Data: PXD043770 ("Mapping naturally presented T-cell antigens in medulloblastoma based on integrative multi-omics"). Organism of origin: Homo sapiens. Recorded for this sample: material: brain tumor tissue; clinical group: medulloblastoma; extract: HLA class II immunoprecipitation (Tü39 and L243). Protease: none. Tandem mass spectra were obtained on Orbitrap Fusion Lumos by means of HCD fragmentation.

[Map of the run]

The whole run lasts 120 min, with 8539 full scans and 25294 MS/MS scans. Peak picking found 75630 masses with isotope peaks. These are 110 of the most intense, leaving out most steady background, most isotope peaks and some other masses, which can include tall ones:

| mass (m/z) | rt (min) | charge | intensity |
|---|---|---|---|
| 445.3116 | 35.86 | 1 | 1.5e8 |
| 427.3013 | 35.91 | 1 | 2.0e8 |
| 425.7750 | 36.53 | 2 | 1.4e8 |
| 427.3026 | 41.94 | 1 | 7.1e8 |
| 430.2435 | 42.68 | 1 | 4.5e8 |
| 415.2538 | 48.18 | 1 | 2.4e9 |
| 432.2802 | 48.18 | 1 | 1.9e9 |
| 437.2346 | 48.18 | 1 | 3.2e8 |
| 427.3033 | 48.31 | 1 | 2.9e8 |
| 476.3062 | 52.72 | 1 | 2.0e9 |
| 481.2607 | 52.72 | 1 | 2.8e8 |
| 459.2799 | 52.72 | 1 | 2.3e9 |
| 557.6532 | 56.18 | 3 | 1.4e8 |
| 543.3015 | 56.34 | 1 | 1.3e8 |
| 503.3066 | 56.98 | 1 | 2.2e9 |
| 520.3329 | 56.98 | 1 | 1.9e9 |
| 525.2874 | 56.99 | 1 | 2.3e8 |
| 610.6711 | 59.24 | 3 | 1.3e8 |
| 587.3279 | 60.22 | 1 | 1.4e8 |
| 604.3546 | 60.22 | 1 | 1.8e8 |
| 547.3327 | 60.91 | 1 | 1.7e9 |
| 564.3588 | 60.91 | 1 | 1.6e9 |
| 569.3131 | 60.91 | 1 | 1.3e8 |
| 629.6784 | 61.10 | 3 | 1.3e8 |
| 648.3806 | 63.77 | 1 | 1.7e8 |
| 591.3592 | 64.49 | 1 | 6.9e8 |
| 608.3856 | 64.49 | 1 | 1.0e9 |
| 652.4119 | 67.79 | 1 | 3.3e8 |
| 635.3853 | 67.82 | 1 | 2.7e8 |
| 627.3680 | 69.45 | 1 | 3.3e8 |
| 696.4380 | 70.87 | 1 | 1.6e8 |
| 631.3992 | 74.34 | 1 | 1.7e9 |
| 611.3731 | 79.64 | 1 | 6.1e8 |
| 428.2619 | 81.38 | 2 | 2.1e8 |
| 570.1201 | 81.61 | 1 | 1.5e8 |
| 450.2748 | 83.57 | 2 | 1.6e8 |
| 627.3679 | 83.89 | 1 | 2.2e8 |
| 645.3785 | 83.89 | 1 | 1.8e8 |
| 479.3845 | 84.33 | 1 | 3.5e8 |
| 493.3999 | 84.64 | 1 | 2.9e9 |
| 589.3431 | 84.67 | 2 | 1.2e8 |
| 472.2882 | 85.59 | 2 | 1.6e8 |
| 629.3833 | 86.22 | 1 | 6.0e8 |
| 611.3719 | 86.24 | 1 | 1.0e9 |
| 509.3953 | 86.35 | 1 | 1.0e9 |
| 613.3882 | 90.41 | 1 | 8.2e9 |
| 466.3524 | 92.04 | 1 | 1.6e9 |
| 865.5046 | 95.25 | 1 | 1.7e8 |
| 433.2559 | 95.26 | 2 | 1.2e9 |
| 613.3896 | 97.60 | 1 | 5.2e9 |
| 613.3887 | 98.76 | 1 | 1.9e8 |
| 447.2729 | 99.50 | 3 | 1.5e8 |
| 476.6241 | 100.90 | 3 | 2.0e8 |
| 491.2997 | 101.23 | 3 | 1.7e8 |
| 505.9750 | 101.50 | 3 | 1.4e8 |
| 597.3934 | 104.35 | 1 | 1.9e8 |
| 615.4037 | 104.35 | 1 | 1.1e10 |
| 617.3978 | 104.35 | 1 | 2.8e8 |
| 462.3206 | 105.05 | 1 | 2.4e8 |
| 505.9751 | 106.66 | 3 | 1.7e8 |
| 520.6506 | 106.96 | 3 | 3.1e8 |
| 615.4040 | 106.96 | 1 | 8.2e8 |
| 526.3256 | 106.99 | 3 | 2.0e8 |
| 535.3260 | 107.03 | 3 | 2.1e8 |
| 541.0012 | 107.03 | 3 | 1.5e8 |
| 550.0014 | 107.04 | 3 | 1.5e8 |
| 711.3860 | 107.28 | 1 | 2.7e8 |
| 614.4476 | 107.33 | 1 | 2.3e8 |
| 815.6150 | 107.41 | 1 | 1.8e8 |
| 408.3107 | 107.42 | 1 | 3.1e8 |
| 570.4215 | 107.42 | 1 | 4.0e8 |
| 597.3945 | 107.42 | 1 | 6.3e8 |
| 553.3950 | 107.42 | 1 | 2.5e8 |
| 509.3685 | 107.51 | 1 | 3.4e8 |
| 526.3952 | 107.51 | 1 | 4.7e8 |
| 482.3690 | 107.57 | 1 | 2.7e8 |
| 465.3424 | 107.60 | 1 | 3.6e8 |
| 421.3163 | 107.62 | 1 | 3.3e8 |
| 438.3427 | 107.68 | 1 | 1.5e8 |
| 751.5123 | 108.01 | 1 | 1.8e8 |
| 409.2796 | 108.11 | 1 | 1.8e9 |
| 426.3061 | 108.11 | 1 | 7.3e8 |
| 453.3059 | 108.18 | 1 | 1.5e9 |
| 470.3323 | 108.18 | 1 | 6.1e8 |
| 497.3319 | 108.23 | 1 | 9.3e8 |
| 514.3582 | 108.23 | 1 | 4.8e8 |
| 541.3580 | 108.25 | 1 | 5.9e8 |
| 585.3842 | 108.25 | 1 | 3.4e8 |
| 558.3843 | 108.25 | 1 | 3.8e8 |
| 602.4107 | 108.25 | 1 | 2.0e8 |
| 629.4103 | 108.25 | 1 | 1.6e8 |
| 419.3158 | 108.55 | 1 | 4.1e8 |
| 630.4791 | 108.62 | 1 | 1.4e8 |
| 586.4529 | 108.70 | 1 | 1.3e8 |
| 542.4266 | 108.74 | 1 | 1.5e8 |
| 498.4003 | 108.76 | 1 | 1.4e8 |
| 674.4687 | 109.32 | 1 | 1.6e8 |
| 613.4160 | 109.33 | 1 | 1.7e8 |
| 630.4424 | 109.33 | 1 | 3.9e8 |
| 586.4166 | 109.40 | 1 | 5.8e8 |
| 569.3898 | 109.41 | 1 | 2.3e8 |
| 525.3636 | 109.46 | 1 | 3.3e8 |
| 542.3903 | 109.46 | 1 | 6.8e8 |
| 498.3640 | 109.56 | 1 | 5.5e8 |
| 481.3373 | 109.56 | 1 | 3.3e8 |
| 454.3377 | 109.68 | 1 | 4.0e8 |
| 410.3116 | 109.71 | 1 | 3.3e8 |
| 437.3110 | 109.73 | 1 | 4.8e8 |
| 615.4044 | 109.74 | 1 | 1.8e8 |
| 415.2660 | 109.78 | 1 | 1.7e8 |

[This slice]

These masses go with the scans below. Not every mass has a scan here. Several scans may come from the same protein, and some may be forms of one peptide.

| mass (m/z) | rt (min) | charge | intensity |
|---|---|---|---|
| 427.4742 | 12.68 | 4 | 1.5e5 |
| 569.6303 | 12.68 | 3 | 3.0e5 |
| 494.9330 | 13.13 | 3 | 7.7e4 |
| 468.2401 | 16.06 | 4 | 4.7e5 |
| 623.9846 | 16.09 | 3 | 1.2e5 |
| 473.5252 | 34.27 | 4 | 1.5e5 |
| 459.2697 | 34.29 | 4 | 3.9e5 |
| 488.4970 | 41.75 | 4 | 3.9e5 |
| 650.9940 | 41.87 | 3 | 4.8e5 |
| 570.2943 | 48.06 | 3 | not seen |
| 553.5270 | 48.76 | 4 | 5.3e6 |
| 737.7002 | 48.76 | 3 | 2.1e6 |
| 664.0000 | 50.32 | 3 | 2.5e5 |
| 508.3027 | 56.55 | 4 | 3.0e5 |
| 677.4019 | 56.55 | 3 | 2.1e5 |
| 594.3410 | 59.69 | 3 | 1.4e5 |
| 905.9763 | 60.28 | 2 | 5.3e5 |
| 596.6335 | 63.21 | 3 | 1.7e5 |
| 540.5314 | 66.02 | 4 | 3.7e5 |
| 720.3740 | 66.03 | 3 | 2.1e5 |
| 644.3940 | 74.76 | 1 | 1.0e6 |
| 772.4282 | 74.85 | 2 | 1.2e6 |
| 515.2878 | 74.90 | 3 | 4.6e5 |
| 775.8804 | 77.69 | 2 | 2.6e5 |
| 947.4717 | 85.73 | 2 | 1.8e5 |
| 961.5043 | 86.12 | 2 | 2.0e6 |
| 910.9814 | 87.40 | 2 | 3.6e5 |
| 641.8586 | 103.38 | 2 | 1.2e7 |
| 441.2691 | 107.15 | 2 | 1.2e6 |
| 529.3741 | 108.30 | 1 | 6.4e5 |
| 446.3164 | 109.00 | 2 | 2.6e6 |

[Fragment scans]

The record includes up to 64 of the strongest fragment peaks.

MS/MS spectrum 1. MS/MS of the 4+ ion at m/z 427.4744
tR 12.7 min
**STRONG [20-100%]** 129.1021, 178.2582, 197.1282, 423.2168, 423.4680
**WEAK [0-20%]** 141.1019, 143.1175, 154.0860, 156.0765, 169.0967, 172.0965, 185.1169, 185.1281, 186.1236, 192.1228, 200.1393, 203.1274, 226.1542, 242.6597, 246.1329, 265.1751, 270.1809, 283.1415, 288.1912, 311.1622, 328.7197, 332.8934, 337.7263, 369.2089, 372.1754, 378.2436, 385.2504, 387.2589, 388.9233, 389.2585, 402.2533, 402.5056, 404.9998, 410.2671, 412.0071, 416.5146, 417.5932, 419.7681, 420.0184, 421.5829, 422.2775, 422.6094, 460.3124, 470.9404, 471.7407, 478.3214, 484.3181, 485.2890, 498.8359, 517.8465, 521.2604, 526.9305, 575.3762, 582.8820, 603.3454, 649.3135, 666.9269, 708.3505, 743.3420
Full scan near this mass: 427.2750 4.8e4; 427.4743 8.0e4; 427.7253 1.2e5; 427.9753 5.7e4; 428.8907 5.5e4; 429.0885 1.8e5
Proposed peptide: KSRMYVAKGSARESH 90%
Protein: Thrombospondin-2 (THBS2, P35442)
Peak labels:
156.08 → y1
372.18 → y7++
423.22 → parent-NH3++++
423.47 → parent-NH3++++ iso1
471.74 → y9++
526.93 → y14+++
649.31 → b5-NH3
743.34 → y7

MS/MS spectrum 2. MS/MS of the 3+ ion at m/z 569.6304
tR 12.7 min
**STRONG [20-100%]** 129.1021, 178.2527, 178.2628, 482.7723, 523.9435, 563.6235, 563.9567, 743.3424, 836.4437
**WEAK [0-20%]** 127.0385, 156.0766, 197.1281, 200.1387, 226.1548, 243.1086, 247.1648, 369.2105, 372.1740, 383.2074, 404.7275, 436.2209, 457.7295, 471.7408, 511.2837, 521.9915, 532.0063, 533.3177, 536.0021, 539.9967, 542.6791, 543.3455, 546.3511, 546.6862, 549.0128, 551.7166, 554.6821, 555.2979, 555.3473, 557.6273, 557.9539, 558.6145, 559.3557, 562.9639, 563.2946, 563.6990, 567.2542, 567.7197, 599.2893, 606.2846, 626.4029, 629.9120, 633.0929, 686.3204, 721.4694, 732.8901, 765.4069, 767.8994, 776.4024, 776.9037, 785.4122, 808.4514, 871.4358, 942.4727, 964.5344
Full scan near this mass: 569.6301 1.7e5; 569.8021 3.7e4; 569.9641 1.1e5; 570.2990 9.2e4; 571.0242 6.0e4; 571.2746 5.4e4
Same neutral mass as scan 1, at another charge and at about the same time. The peaks in common include that scan's y1, y7, y7++ and y9++.
Proposed peptide: KSRMYVAKGSARESH 99%
Protein: Thrombospondin-2 (THBS2, P35442)
Peak labels:
156.08 → y1
200.14 → internal AK
243.11 → y2
372.17 → y7++
383.21 → b6++
436.22 → y8++
471.74 → y9++
482.77 → b8++
511.28 → b9++
563.62 → parent-H2O+++
563.96 → parent-NH3+++
599.29 → y5
686.32 → y6
732.89 → b13++
743.34 → y7
765.41 → b6
767.90 → b14-NH3++
776.40 → b14++
776.90 → b14++ iso1
808.45 → a7
836.44 → b7
871.44 → y8
942.47 → y9
964.53 → b8

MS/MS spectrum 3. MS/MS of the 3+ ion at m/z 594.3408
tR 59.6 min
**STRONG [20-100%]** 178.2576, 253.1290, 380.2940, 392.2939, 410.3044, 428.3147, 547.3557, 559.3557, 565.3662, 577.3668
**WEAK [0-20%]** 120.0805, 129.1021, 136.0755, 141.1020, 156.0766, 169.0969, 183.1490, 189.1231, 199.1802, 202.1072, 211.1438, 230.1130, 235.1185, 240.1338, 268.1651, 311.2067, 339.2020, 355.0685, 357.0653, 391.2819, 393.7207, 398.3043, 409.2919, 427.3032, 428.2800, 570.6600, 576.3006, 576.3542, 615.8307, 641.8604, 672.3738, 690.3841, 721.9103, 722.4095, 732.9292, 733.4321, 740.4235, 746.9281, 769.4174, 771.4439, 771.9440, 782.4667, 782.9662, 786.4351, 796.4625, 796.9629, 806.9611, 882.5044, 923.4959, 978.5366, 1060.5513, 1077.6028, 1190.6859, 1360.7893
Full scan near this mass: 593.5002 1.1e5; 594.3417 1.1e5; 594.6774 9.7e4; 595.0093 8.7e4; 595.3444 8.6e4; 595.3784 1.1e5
Proposed peptide: APAVVIAVHSQTIQIPH 90%
Protein: Collagen alpha-5(IV) chain (COL4A5, P29400)
Peak labels:
141.10 → a2
156.08 → y1
169.10 → b2
235.12 → y2-H2O
240.13 → b3
253.13 → y2
311.21 → a4
339.20 → b4
570.66 → y16+++
615.83 → y11++
672.37 → y12++
721.91 → y13++
722.41 → y13++ iso1
771.44 → y14++
771.94 → y14++ iso1
806.96 → y15++
923.50 → y8
1060.55 → y9

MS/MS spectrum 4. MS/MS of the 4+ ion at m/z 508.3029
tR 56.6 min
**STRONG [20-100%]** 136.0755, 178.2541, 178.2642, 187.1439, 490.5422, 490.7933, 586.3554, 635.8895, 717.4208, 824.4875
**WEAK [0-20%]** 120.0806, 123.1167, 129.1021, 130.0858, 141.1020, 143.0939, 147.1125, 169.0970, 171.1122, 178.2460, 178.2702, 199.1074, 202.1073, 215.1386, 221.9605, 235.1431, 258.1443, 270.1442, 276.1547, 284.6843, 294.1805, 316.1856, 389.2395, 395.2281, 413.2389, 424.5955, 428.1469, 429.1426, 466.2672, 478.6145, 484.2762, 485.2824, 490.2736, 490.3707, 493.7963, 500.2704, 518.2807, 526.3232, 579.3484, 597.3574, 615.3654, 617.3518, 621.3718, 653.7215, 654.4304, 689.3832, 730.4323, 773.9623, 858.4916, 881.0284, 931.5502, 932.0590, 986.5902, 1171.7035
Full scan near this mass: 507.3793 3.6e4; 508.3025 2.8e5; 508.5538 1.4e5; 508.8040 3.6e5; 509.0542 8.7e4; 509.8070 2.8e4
Proposed peptide: APTLTLYVGKKQLVEIEK 99%
Protein: Haptoglobin (HP, P00738) (or a close relative)
Peak labels:
129.10 → y1-H2O
130.09 → y1-NH3
136.08 → Y immonium
141.10 → a2
147.11 → y1
169.10 → b2
171.11 → internal PT-CO
187.14 → internal TL-CO
199.11 → internal PT
215.14 → internal TL
258.14 → y2-H2O
270.14 → b3
276.15 → y2
316.19 → internal TLT
389.24 → y3
413.24 → internal PTLT
466.27 → b5-H2O
478.61 → y12+++
484.28 → b5
485.28 → y8-NH3++
490.54 → y17++++
490.79 → y17++++ iso1
493.80 → y8++
500.27 → y4-H2O
518.28 → y4
526.32 → internal PTLTL
579.35 → b6-H2O
586.36 → y10++
597.36 → b6
617.35 → y5
621.37 → y16+++
635.89 → y11++
653.72 → y17+++
689.38 → internal PTLTLY
717.42 → y12++
730.43 → y6
773.96 → y13++
824.49 → y14++
858.49 → y7
881.03 → y15++
931.55 → y16++
932.06 → y16++ iso1
986.59 → y8
1171.70 → y10

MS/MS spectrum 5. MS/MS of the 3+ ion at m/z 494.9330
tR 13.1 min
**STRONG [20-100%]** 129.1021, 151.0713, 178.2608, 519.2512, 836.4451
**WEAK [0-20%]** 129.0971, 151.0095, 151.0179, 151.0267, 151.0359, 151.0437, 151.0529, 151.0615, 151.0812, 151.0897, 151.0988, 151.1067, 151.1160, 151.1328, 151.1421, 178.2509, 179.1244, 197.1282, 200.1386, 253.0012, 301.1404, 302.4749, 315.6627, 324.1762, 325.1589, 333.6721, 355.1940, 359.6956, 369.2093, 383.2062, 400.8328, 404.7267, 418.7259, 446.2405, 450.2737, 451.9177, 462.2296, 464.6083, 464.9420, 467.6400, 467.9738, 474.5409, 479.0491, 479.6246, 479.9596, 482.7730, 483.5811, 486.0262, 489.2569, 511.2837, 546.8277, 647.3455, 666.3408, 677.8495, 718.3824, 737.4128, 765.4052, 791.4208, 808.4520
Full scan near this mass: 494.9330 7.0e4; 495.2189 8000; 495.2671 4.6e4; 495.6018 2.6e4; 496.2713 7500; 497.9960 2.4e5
Against scan 2, this peptide measures about 224.09 Da lighter. Recurring here: scan 2's b6, b6++, b7, b8++ and b9++. Moved by the same mass, divided by the ion's charge: that scan's y6 to 462.23 (y4 here), y7 to 519.25 (y5 here), y8 to 647.35 (y6 here), y8++ to 324.18 (y6++ here), y9 to 718.38 (y7 here).
Proposed peptide: KSRMYVAKGSARE 99%
Protein: Thrombospondin-2 (THBS2, P35442)
Peak labels:
315.66 → y6-NH3++
324.18 → y6++
325.16 → b5-NH3++
333.67 → b5++
359.70 → y7++
383.21 → b6++
418.73 → b7++
462.23 → y4
482.77 → b8++
489.26 → parent-NH3+++
511.28 → b9++
519.25 → y5
647.35 → y6
666.34 → b5
677.85 → y12++
718.38 → y7
737.41 → a6
765.41 → b6
808.45 → a7
836.45 → b7

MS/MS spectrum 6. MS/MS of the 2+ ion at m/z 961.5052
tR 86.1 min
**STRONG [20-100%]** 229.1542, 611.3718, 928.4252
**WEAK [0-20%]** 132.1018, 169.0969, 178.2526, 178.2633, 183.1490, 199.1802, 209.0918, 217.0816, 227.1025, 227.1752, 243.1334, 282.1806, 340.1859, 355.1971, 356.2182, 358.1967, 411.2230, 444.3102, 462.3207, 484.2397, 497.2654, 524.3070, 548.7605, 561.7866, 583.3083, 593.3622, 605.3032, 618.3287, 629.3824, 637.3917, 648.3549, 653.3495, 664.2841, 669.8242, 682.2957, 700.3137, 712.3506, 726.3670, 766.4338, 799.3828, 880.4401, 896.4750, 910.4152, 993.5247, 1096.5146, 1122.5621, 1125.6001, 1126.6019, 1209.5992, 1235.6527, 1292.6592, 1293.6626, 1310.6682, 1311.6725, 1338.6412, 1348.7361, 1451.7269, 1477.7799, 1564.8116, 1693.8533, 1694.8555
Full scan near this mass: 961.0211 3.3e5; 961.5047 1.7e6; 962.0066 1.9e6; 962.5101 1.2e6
Proposed peptide: TDPEKEVEPALELLEPI 99%
Protein: Rab GDP dissociation inhibitor alpha (GDI1, P31150)
Peak labels:
132.10 → y1
169.10 → internal PA
199.18 → internal LL-CO
209.09 → internal PE-H2O
217.08 → b2
227.10 → internal PE
227.18 → internal LL
229.15 → y2
243.13 → internal LE
282.18 → internal PAL
340.19 → y3-H2O
355.20 → internal PEK
356.22 → internal LEL
358.20 → y3
411.22 → internal EPAL
484.24 → internal PEKE
524.31 → internal PALEL
548.76 → b10++
583.31 → internal PEKEV
605.30 → b11++
637.39 → internal PALELL
669.82 → b12++
700.31 → b6
712.35 → internal PEKEVE
726.37 → b13++
799.38 → b7
910.42 → b8-H2O
928.43 → b8
1096.51 → b10
1209.60 → b11
1338.64 → b12
1451.73 → b13
1564.81 → b14
1693.85 → b15
1694.86 → b15 iso1

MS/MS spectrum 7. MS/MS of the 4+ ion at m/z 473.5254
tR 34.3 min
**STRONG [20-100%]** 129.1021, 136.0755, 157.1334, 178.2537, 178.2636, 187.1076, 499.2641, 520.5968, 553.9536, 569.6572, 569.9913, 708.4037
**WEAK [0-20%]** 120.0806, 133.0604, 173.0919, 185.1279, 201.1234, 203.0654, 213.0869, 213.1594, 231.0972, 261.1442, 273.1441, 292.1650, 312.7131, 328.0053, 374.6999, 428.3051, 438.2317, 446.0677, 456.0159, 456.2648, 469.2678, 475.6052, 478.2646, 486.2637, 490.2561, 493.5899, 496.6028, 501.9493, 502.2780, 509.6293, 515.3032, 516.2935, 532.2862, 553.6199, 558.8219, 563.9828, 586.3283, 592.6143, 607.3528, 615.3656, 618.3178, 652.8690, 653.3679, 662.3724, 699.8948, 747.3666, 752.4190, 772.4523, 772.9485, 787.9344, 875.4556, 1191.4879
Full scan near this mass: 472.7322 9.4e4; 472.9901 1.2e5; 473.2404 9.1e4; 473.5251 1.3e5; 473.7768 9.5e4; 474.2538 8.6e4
Proposed peptide: ALYKWLLKKEGKDKNG 99%
Protein: Nuclear receptor coactivator 4 (NCOA4, Q13772)
Peak labels:
136.08 → Y immonium
157.13 → a2
185.13 → b2
438.23 → y8++
469.27 → parent-NH3++++
486.26 → internal KDKN
502.28 → y9++
515.30 → y13+++
558.82 → y10++
569.66 → y14+++
569.99 → y14+++ iso1
607.35 → y15+++
615.37 → y11++
618.32 → y6
662.37 → b5
699.89 → y12-NH3++
708.40 → y12++
747.37 → y7
772.45 → y13++
772.95 → y13++ iso1
875.46 → y8

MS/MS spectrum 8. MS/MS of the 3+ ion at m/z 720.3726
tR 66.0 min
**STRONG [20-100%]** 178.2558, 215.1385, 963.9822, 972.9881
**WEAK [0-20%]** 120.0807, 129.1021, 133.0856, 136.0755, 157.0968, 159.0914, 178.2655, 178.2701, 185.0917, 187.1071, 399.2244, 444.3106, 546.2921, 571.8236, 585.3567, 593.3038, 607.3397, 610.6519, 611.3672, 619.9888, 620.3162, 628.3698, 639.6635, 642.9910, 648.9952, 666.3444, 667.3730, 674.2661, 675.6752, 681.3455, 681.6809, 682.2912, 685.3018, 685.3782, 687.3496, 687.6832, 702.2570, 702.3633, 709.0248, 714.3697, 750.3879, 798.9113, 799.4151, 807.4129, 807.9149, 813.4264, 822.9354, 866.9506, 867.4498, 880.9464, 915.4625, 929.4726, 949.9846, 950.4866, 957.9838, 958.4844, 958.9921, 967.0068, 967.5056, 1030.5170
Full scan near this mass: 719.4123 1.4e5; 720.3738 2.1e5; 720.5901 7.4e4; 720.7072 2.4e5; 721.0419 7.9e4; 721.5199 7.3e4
Proposed peptide: WDRELISERWKNFPSPV 90%
Protein: Hemopexin (HPX, P02790)
Peak labels:
120.08 → F immonium
159.09 → W immonium
215.14 → y2
399.22 → y4
546.29 → y5
593.30 → b9++
714.37 → parent-H2O+++
750.39 → b11++
807.41 → b12++
807.91 → b12++ iso1
813.43 → b6
880.95 → b13++
929.47 → b14++
963.98 → b15-H2O++
972.99 → b15++

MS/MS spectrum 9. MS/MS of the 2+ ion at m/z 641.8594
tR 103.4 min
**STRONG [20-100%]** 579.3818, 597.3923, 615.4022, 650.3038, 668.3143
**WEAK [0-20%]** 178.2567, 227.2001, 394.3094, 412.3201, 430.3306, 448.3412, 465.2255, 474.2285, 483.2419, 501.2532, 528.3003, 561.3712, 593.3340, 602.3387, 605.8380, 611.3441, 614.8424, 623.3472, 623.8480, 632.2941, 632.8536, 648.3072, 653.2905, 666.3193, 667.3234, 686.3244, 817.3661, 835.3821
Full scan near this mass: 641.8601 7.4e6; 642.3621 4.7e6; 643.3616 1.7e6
Proposed peptide: none found

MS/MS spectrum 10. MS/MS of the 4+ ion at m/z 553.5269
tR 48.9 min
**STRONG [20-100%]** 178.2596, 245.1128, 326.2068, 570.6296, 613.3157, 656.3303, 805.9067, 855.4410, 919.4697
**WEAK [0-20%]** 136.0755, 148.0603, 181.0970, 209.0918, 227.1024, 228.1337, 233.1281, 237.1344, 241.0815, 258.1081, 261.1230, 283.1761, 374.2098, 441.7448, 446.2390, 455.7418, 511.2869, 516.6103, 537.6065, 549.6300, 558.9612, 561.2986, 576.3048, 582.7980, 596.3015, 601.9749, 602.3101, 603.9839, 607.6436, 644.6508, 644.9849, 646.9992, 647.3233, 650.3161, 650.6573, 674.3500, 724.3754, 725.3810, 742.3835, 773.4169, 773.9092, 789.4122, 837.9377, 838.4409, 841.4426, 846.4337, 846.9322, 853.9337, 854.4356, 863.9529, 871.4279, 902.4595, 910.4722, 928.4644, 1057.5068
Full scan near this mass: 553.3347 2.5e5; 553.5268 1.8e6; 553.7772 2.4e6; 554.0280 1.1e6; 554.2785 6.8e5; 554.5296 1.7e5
Proposed peptide: YPGKIDVHWTRAGEVQEPE 99%
Protein: Zinc-alpha-2-glycoprotein (AZGP1, P25311)
Peak labels:
136.08 → Y immonium
148.06 → y1
227.10 → y2-H2O
228.13 → internal VQ
233.13 → a2
237.13 → internal VH
245.11 → y2
258.11 → internal QE
261.12 → b2
283.18 → internal PGK
446.24 → b4
455.74 → b8++
511.29 → internal PGKID
537.61 → b14+++
570.63 → b15+++
613.32 → b16+++
656.33 → b17+++
674.35 → b6
773.42 → b7
805.91 → b14++
846.43 → b15-H2O++
846.93 → b15-NH3++
855.44 → b15++
910.47 → b8
919.47 → b16++

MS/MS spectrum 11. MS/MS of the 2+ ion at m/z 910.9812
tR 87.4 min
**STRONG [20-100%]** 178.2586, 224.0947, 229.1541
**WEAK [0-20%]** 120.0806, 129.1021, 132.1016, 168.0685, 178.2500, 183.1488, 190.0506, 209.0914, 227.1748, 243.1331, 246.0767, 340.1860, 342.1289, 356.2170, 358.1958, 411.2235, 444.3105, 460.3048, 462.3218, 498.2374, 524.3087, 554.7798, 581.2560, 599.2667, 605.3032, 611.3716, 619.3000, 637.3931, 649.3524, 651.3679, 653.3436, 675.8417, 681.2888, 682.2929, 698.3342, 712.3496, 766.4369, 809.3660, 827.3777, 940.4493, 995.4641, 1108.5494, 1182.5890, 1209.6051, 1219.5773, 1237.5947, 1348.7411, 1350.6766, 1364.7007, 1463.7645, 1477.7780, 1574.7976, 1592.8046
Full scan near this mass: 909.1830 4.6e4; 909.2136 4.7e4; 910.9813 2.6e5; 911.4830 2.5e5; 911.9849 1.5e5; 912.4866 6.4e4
Compared with scan 6, this peptide measures about 101.05 Da lighter. Shared peaks include that scan's y1, y2 and y3. Shifted by that mass, divided by the ion's charge: that scan's b6 to 599.27 (b5 here), b7 to 698.33 (b6 here), b8 to 827.38 (b7 here), b10 to 995.46 (b9 here), b10++ to 498.24 (b9++ here).
Proposed peptide: DPEKEVEPALELLEPI 99%
Protein: Rab GDP dissociation inhibitor alpha (GDI1, P31150)
Peak labels:
132.10 → y1
227.17 → internal LL
229.15 → y2
243.13 → internal LE
340.19 → y3-H2O
342.13 → b3
356.22 → internal LEL
358.20 → y3
411.22 → internal EPAL
498.24 → b9++
524.31 → internal PALEL
554.78 → b10++
581.26 → b5-H2O
599.27 → b5
619.30 → b11++
637.39 → internal PALELL
675.84 → b12++
698.33 → b6
712.35 → internal PEKEVE
809.37 → b7-H2O
827.38 → b7
995.46 → b9
1108.55 → b10
1209.61 → a11
1219.58 → b11-H2O
1237.59 → b11
1350.68 → b12
1463.76 → b13
1574.80 → b14-H2O
1592.80 → b14

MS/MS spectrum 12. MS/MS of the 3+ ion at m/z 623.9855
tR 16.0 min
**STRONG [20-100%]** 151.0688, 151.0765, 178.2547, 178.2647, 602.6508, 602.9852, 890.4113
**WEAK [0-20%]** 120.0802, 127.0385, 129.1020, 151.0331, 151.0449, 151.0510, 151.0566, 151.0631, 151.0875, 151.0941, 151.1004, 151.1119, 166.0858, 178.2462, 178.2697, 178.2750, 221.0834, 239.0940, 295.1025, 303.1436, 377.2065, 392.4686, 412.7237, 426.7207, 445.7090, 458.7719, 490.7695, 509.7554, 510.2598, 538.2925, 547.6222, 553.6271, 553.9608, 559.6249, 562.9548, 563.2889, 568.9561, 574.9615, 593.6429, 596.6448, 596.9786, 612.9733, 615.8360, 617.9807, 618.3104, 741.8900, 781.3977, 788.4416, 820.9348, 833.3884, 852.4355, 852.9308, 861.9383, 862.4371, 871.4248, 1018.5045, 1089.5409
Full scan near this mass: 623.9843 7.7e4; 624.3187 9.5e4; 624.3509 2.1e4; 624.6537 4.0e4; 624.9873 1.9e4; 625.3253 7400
Proposed peptide: KSRM(ox)YVAKGSARESHF 90%
Protein: Thrombospondin-2 (THBS2, P35442)
Peak labels:
120.08 → F immonium
166.09 → y1
303.14 → y2
426.72 → b7++
445.71 → y8++
490.77 → b8++
509.76 → y9++
510.26 → y9++ iso1
602.65 → parent-CH4SO+++
602.99 → parent-CH4SO+++ iso1
617.98 → parent-H2O+++
618.31 → parent-NH3+++
781.40 → b6
788.44 → b7-CH4SO
833.39 → y7
852.44 → b7
852.93 → b15++
871.42 → y15++
890.41 → y8
1018.50 → y9
1089.54 → y10

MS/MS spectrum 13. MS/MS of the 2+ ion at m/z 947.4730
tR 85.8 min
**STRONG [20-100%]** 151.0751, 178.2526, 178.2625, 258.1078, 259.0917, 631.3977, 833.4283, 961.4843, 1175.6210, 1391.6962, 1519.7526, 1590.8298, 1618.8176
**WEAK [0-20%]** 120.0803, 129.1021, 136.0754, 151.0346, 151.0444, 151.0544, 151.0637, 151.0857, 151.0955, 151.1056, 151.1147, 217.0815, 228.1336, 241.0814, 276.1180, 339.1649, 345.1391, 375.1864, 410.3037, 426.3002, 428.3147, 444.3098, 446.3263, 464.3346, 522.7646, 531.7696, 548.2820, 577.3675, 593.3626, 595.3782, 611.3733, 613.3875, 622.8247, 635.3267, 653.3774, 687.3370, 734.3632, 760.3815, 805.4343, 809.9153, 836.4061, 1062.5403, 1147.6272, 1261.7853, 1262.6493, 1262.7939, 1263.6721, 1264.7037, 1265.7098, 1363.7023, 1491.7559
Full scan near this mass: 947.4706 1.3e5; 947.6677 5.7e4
Proposed peptide: DYLRWVQTLSEQVQE 99%
Protein: Apolipoprotein E (APOE, P02649)
Peak labels:
136.08 → Y immonium
258.11 → y2-H2O
259.09 → y2-NH3
276.12 → y2
345.14 → internal SEQ
375.19 → y3
522.76 → b8-H2O++
531.77 → b8++
548.28 → b4
622.82 → b10-H2O++
687.34 → b11-H2O++
734.36 → b5
760.38 → b12++
805.43 → a6
809.92 → b13++
833.43 → b6
961.48 → b7
1062.54 → b8
1147.63 → a9
1175.62 → b9
1262.65 → b10
1363.70 → a11
1391.70 → b11
1491.76 → a12
1519.75 → b12
1590.83 → a13
1618.82 → b13

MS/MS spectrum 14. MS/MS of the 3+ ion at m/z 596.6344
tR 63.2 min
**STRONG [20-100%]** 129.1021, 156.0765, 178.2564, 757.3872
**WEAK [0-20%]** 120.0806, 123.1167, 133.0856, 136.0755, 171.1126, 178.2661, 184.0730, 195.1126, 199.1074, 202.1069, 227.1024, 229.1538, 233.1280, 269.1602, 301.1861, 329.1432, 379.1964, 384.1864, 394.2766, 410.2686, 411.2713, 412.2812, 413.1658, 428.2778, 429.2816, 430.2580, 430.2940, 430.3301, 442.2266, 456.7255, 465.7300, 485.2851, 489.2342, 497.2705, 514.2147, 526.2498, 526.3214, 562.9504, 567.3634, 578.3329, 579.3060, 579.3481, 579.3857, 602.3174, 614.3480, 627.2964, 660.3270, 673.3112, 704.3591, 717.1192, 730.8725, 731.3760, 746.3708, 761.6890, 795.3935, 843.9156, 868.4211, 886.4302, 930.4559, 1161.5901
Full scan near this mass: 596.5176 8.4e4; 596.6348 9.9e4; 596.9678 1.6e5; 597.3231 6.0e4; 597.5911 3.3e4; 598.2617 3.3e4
Proposed peptide: TPEGEIFKEPYLDIH 99%
Protein: Hedgehog-interacting protein (HHIP, Q96QV1)
Peak labels:
120.08 → F immonium
136.08 → Y immonium
156.08 → y1
171.11 → a2
199.11 → b2
269.16 → y2
379.20 → y6++
384.19 → y3
413.17 → internal PEGE
489.23 → internal PYLD
497.27 → y4
514.21 → b5
526.25 → internal PEGEI
562.95 → y14+++
602.32 → internal PYLDI
627.30 → b6
660.33 → y5
730.87 → y12++
731.38 → y12++ iso1
757.39 → y6
795.39 → y13++
843.92 → y14++
868.42 → y7-H2O
886.43 → y7
1161.59 → y9

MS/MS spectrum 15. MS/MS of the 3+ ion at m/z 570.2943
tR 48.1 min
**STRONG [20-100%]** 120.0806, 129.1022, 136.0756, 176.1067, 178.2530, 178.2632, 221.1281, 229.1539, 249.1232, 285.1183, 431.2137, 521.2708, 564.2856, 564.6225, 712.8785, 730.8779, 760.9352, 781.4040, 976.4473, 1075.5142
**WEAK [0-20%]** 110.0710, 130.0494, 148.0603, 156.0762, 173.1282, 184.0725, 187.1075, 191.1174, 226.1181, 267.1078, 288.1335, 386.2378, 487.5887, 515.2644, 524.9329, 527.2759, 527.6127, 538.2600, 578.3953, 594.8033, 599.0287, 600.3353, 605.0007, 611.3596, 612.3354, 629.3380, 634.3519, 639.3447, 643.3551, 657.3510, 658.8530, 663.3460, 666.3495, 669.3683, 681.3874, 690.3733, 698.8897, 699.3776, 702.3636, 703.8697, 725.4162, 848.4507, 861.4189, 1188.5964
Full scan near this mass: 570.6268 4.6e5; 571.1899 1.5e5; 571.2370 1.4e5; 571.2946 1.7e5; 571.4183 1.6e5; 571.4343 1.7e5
Proposed peptide: FTGSKLVDYARSVHE 99%
Protein: 45 kDa calcium-binding protein (SDF4, Q9BRK5)
Peak labels:
110.07 → H immonium
120.08 → F immonium
130.05 → y1-H2O
136.08 → Y immonium
148.06 → y1
187.11 → internal SV
221.13 → a2
249.12 → b2
267.11 → y2-H2O
285.12 → y2
288.13 → b3-H2O
386.24 → internal GSKL
431.21 → y7++
487.59 → y13+++
521.27 → b5
538.26 → y9++
564.29 → parent-H2O+++
564.62 → parent-NH3+++
594.80 → y10++
634.35 → b6
658.85 → y11++
663.35 → b12++
702.36 → y12++
703.87 → b13-H2O++
712.88 → b13++
730.88 → y13++
781.40 → b14++
848.45 → b8
861.42 → y7
976.45 → y8
1075.51 → y9
1188.60 → y10

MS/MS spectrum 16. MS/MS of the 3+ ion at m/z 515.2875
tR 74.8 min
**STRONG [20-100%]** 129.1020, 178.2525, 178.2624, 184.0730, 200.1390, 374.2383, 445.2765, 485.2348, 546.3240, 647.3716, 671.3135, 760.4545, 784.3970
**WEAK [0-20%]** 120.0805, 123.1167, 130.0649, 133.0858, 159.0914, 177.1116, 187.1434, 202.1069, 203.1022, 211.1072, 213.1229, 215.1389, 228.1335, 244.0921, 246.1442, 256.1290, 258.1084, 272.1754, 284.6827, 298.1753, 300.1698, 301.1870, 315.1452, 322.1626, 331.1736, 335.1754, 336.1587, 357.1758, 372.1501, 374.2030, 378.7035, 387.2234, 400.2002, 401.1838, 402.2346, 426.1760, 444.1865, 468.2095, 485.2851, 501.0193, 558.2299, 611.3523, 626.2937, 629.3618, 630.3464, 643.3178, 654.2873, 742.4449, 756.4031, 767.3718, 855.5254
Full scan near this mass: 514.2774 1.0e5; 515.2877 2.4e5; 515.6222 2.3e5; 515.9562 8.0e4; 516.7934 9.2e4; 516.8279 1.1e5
Proposed peptide: INEQWLLTTAKNL 99%
Protein: Haptoglobin (HP, P00738) (or a close relative)
Peak labels:
159.09 → W immonium
187.14 → internal LT-CO
200.14 → a2
203.10 → internal TT
211.11 → b2-NH3
215.14 → internal LT
228.13 → b2
244.09 → internal NE
246.14 → y2
258.11 → internal EQ
272.18 → internal WL-CO
300.17 → internal WL
301.19 → internal TAK
315.15 → internal QW
357.18 → b3
372.15 → internal NEQ
374.24 → y3
387.22 → internal LTTA
402.23 → internal TTAK
426.18 → internal EQW-H2O
444.19 → internal EQW
445.28 → y4
468.21 → b4-NH3
485.23 → b4
546.32 → y5
558.23 → internal NEQW
629.36 → y6-H2O
630.35 → y6-NH3
643.32 → a5
647.37 → y6
654.29 → b5-NH3
671.31 → b5
742.44 → y7-H2O
756.40 → a6
760.45 → y7
767.37 → b6-NH3
784.40 → b6
855.53 → y8-H2O

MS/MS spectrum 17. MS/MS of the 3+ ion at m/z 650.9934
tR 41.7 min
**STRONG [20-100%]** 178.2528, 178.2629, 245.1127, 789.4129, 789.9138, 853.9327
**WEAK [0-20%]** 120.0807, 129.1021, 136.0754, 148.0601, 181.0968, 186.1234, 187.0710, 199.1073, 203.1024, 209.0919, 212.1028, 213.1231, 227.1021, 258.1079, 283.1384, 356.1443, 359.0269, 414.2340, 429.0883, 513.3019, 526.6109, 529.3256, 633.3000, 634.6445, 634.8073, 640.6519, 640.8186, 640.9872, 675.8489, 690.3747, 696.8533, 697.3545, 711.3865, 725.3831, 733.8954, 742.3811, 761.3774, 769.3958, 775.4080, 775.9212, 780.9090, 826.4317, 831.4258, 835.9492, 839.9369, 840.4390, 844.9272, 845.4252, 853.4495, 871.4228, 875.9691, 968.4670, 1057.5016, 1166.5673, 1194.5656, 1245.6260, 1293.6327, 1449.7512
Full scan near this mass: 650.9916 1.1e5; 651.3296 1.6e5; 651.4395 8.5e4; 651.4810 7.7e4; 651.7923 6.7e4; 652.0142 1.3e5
Relative to scan 10, the neutral mass is about 260.12 Da lighter. Shared peaks include scan 10's y1 and y2. Moved by the same mass, divided by the ion's charge: scan 10's b4 to 186.12 (b2 here), b6 to 414.23 (b4 here), b7 to 513.30 (b5 here), b14++ to 675.85 (b12++ here), b15++ to 725.38 (b13++ here).
Proposed peptide: GKIDVHWTRAGEVQEPE 98%
Protein: Zinc-alpha-2-glycoprotein (AZGP1, P25311)
Peak labels:
148.06 → y1
186.12 → b2
187.07 → internal GE
199.11 → b4-NH3++
227.10 → y2-H2O
245.11 → y2
258.11 → internal QE
356.14 → y3-H2O
414.23 → b4
513.30 → b5
675.85 → b12++
725.38 → b13++
789.41 → b14++
789.91 → b14++ iso1
844.93 → b15-H2O++
845.43 → b15-NH3++
853.93 → b15++
1449.75 → b13

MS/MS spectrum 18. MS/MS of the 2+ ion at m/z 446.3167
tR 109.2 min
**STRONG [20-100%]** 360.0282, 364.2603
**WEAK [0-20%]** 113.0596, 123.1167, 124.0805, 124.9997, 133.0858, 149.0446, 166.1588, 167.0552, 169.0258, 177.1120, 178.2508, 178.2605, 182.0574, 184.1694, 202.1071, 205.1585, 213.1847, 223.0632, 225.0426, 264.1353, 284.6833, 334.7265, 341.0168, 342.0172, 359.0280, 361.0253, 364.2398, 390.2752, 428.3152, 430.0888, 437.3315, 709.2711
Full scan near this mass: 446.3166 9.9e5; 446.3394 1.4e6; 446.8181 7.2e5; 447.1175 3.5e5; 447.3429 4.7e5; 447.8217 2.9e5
Proposed peptide: not identified

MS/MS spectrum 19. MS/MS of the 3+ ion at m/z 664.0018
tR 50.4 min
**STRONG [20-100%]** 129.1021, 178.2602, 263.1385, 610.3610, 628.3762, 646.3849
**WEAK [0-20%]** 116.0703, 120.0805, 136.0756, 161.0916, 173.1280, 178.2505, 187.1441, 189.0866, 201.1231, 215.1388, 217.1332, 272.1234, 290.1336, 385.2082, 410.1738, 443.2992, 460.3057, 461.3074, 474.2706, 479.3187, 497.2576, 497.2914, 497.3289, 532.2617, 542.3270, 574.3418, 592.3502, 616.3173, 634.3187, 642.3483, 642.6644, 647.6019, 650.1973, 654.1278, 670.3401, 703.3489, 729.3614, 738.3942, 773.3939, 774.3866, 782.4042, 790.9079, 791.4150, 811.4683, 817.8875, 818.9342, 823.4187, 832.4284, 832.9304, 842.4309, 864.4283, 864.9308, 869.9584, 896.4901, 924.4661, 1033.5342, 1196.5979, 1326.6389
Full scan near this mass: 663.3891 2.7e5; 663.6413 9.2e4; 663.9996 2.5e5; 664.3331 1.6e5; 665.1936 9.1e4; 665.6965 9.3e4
Proposed peptide: TSTLEYKTTKADIQM(ox)PF 99%
Protein: CD166 antigen (ALCAM, Q13740)
Peak labels:
120.08 → F immonium
136.08 → Y immonium
161.09 → a2
189.09 → b2
263.14 → y2
272.12 → b3-H2O
290.13 → b3
385.21 → b4-H2O
410.17 → y3
532.26 → b5
642.66 → parent-CH4SO+++
670.34 → b12++
782.40 → b14-NH3++
790.91 → b14++
791.42 → b14++ iso1
823.42 → b7
864.43 → b15++
864.93 → b15++ iso1
924.47 → b8

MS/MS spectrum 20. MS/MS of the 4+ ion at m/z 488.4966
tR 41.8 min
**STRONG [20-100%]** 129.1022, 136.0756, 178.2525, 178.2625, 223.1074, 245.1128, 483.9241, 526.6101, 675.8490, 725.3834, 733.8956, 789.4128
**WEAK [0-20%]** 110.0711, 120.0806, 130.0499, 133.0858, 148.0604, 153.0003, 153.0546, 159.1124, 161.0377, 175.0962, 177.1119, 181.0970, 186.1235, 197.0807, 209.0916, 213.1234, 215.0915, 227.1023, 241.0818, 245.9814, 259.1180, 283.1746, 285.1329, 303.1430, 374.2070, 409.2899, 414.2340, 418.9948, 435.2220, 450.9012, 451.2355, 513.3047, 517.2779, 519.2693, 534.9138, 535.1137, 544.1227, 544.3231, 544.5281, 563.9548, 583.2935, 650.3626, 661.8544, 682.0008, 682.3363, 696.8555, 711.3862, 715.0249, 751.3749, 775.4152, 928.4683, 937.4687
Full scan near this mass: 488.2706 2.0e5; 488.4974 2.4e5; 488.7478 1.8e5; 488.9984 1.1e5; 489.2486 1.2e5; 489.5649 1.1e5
The same neutral mass as scan 17, at another charge and at about the same time. The peaks in common include scan 17's b2, b4, b5, b12++, b13++, b14++, y1 and y2.
Proposed peptide: GKIDVHWTRAGEVQEPE 99%
Protein: Zinc-alpha-2-glycoprotein (AZGP1, P25311)
Peak labels:
110.07 → H immonium
130.05 → y1-H2O
148.06 → y1
186.12 → b2
227.10 → y2-H2O
245.11 → y2
414.23 → b4
450.90 → b12+++
451.24 → b12+++ iso1
483.92 → b13+++
513.30 → b5
526.61 → b14+++
650.36 → b6
675.85 → b12++
725.38 → b13++
789.41 → b14++

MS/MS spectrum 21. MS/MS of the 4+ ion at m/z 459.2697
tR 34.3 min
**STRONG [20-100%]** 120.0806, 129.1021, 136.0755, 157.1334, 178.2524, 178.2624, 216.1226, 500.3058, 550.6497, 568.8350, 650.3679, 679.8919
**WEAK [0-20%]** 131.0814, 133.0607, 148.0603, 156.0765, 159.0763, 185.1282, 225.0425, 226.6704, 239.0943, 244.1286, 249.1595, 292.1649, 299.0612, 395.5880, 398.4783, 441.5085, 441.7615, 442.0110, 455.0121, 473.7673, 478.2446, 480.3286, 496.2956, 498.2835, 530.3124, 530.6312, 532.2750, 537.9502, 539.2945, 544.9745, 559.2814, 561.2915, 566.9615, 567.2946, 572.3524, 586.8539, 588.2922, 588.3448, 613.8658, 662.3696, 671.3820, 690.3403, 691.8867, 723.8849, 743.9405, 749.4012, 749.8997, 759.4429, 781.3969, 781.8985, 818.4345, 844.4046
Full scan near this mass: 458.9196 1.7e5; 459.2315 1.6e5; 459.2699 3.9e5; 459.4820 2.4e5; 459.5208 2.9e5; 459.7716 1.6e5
Compared with scan 7, the neutral mass is about 57.02 Da lighter. Shared peaks include scan 7's b2 and b5. Shifted by that mass, divided by the ion's charge: that scan's y7 to 690.34 (y6 here), y8 to 818.43 (y7 here), y9++ to 473.77 (y8++ here), y10++ to 530.31 (y9++ here), y11++ to 586.85 (y10++ here).
Proposed peptide: ALYKWLLKKEGKDKN 99%
Protein: Nuclear receptor coactivator 4 (NCOA4, Q13772)
Peak labels:
131.08 → y2++
133.06 → y1
136.08 → Y immonium
157.13 → a2
185.13 → b2
244.13 → y2-NH3
441.51 → y14++++
441.76 → y14++++ iso1
442.01 → y14++++ iso2
455.01 → parent-NH3++++
473.77 → y8++
478.24 → internal YKW
496.30 → y12+++
500.31 → b8-NH3++
530.31 → y9++
550.65 → y13+++
586.85 → y10++
588.34 → y14+++
662.37 → b5
671.38 → y11-NH3++
679.89 → y11++
690.34 → y6
743.94 → y12++
818.43 → y7

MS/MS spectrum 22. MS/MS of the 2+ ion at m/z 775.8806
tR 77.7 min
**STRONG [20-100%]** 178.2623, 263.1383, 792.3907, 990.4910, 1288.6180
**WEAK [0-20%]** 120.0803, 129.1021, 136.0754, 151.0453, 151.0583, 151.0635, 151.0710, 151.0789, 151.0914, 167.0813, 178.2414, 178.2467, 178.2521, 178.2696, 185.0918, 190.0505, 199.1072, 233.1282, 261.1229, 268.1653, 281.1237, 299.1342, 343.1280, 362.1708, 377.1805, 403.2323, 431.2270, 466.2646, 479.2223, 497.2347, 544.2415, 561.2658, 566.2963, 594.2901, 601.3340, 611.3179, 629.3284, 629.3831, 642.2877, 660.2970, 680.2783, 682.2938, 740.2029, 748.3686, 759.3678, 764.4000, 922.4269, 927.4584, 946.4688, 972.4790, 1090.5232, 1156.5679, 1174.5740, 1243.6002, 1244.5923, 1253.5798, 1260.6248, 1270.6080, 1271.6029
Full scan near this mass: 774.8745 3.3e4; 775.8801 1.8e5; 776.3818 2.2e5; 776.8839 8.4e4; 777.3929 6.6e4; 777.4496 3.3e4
Proposed peptide: YPTPGLYPTPSNPF 99%
Protein: MAPK-interacting and spindle-stabilizing protein-like (MAPK1IP1L, Q8NDC0)
Peak labels:
120.08 → F immonium
136.08 → Y immonium
167.08 → internal PS-H2O
185.09 → internal PS
199.11 → internal PT
233.13 → a2
261.12 → b2
263.14 → y2
268.17 → internal PGL
281.12 → internal PSN-H2O
299.13 → internal PSN
362.17 → b3
377.18 → y3
431.23 → internal PGLY
466.26 → internal PTPGL
497.23 → internal PTPSN
544.24 → y5-NH3
561.27 → y5
594.29 → internal PTPSNP
601.33 → a6
611.32 → b6-H2O
629.33 → b6
759.37 → y7
764.40 → a7
792.39 → b7
922.43 → y8
972.48 → b9-H2O
990.49 → b9
1156.57 → b11-H2O
1174.57 → b11
1260.62 → a12
1270.61 → b12-H2O
1271.60 → b12-NH3
1288.62 → b12

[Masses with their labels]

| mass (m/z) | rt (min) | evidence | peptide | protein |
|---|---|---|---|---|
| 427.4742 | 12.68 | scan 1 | KSRMYVAKGSARESH | THBS2 |
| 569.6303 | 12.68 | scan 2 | KSRMYVAKGSARESH | THBS2 |
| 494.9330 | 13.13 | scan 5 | KSRMYVAKGSARE | THBS2 |
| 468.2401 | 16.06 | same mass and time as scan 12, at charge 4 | KSRM(ox)YVAKGSARESHF | THBS2 |
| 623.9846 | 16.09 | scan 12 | KSRM(ox)YVAKGSARESHF | THBS2 |
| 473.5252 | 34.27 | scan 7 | ALYKWLLKKEGKDKNG | NCOA4 |
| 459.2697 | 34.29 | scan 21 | ALYKWLLKKEGKDKN | NCOA4 |
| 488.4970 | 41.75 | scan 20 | GKIDVHWTRAGEVQEPE | AZGP1 |
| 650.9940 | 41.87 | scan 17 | GKIDVHWTRAGEVQEPE | AZGP1 |
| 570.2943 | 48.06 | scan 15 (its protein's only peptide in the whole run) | FTGSKLVDYARSVHE | SDF4 (rests on one peptide) |
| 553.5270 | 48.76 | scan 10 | YPGKIDVHWTRAGEVQEPE | AZGP1 |
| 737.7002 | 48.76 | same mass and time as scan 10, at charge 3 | YPGKIDVHWTRAGEVQEPE | AZGP1 |
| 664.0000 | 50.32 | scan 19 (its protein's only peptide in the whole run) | TSTLEYKTTKADIQM(ox)PF | ALCAM (rests on one peptide) |
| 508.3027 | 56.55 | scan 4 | APTLTLYVGKKQLVEIEK | HP (or a close relative) |
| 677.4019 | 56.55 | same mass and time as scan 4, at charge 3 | APTLTLYVGKKQLVEIEK | HP (or a close relative) |
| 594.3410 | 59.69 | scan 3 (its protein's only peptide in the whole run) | APAVVIAVHSQTIQIPH | COL4A5 (rests on one peptide) |
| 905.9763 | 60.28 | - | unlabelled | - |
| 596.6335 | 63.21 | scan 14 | TPEGEIFKEPYLDIH | HHIP |
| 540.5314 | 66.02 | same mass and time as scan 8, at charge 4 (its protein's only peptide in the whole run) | WDRELISERWKNFPSPV | HPX (rests on one peptide) |
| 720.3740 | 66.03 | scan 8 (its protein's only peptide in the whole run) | WDRELISERWKNFPSPV | HPX (rests on one peptide) |
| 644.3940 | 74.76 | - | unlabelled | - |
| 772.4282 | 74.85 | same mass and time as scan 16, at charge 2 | INEQWLLTTAKNL | HP (or a close relative) |
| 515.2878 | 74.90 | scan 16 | INEQWLLTTAKNL | HP (or a close relative) |
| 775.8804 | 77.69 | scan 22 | YPTPGLYPTPSNPF | MAPK1IP1L |
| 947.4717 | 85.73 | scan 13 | DYLRWVQTLSEQVQE | APOE |
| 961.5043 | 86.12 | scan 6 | TDPEKEVEPALELLEPI | GDI1 |
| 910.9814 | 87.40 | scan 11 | DPEKEVEPALELLEPI | GDI1 |
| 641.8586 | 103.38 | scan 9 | unlabelled | - |
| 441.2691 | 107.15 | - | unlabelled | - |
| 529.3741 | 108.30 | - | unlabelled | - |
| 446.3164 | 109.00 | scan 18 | unlabelled | - |

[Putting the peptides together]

- Scans 1, 2, 5 and 12: 3 peptides of Thrombospondin-2 (THBS2, P35442). These scans cover residues 187-202 of its 1172 residues.
- Scans 4 and 16: 2 peptides of Haptoglobin (HP, P00738). These scans cover residues 192-204 and 218-235 of its 406 residues. Each could also come from a close relative.
- Scans 6 and 11: 2 peptides of Rab GDP dissociation inhibitor alpha (GDI1, P31150). These scans cover residues 360-376 of its 447 residues.
- Scans 7 and 21: 2 peptides of Nuclear receptor coactivator 4 (NCOA4, Q13772). These scans cover residues 426-441 of its 614 residues.
- Scans 10, 17 and 20: 2 peptides of Zinc-alpha-2-glycoprotein (AZGP1, P25311). These scans cover residues 231-249 of its 298 residues.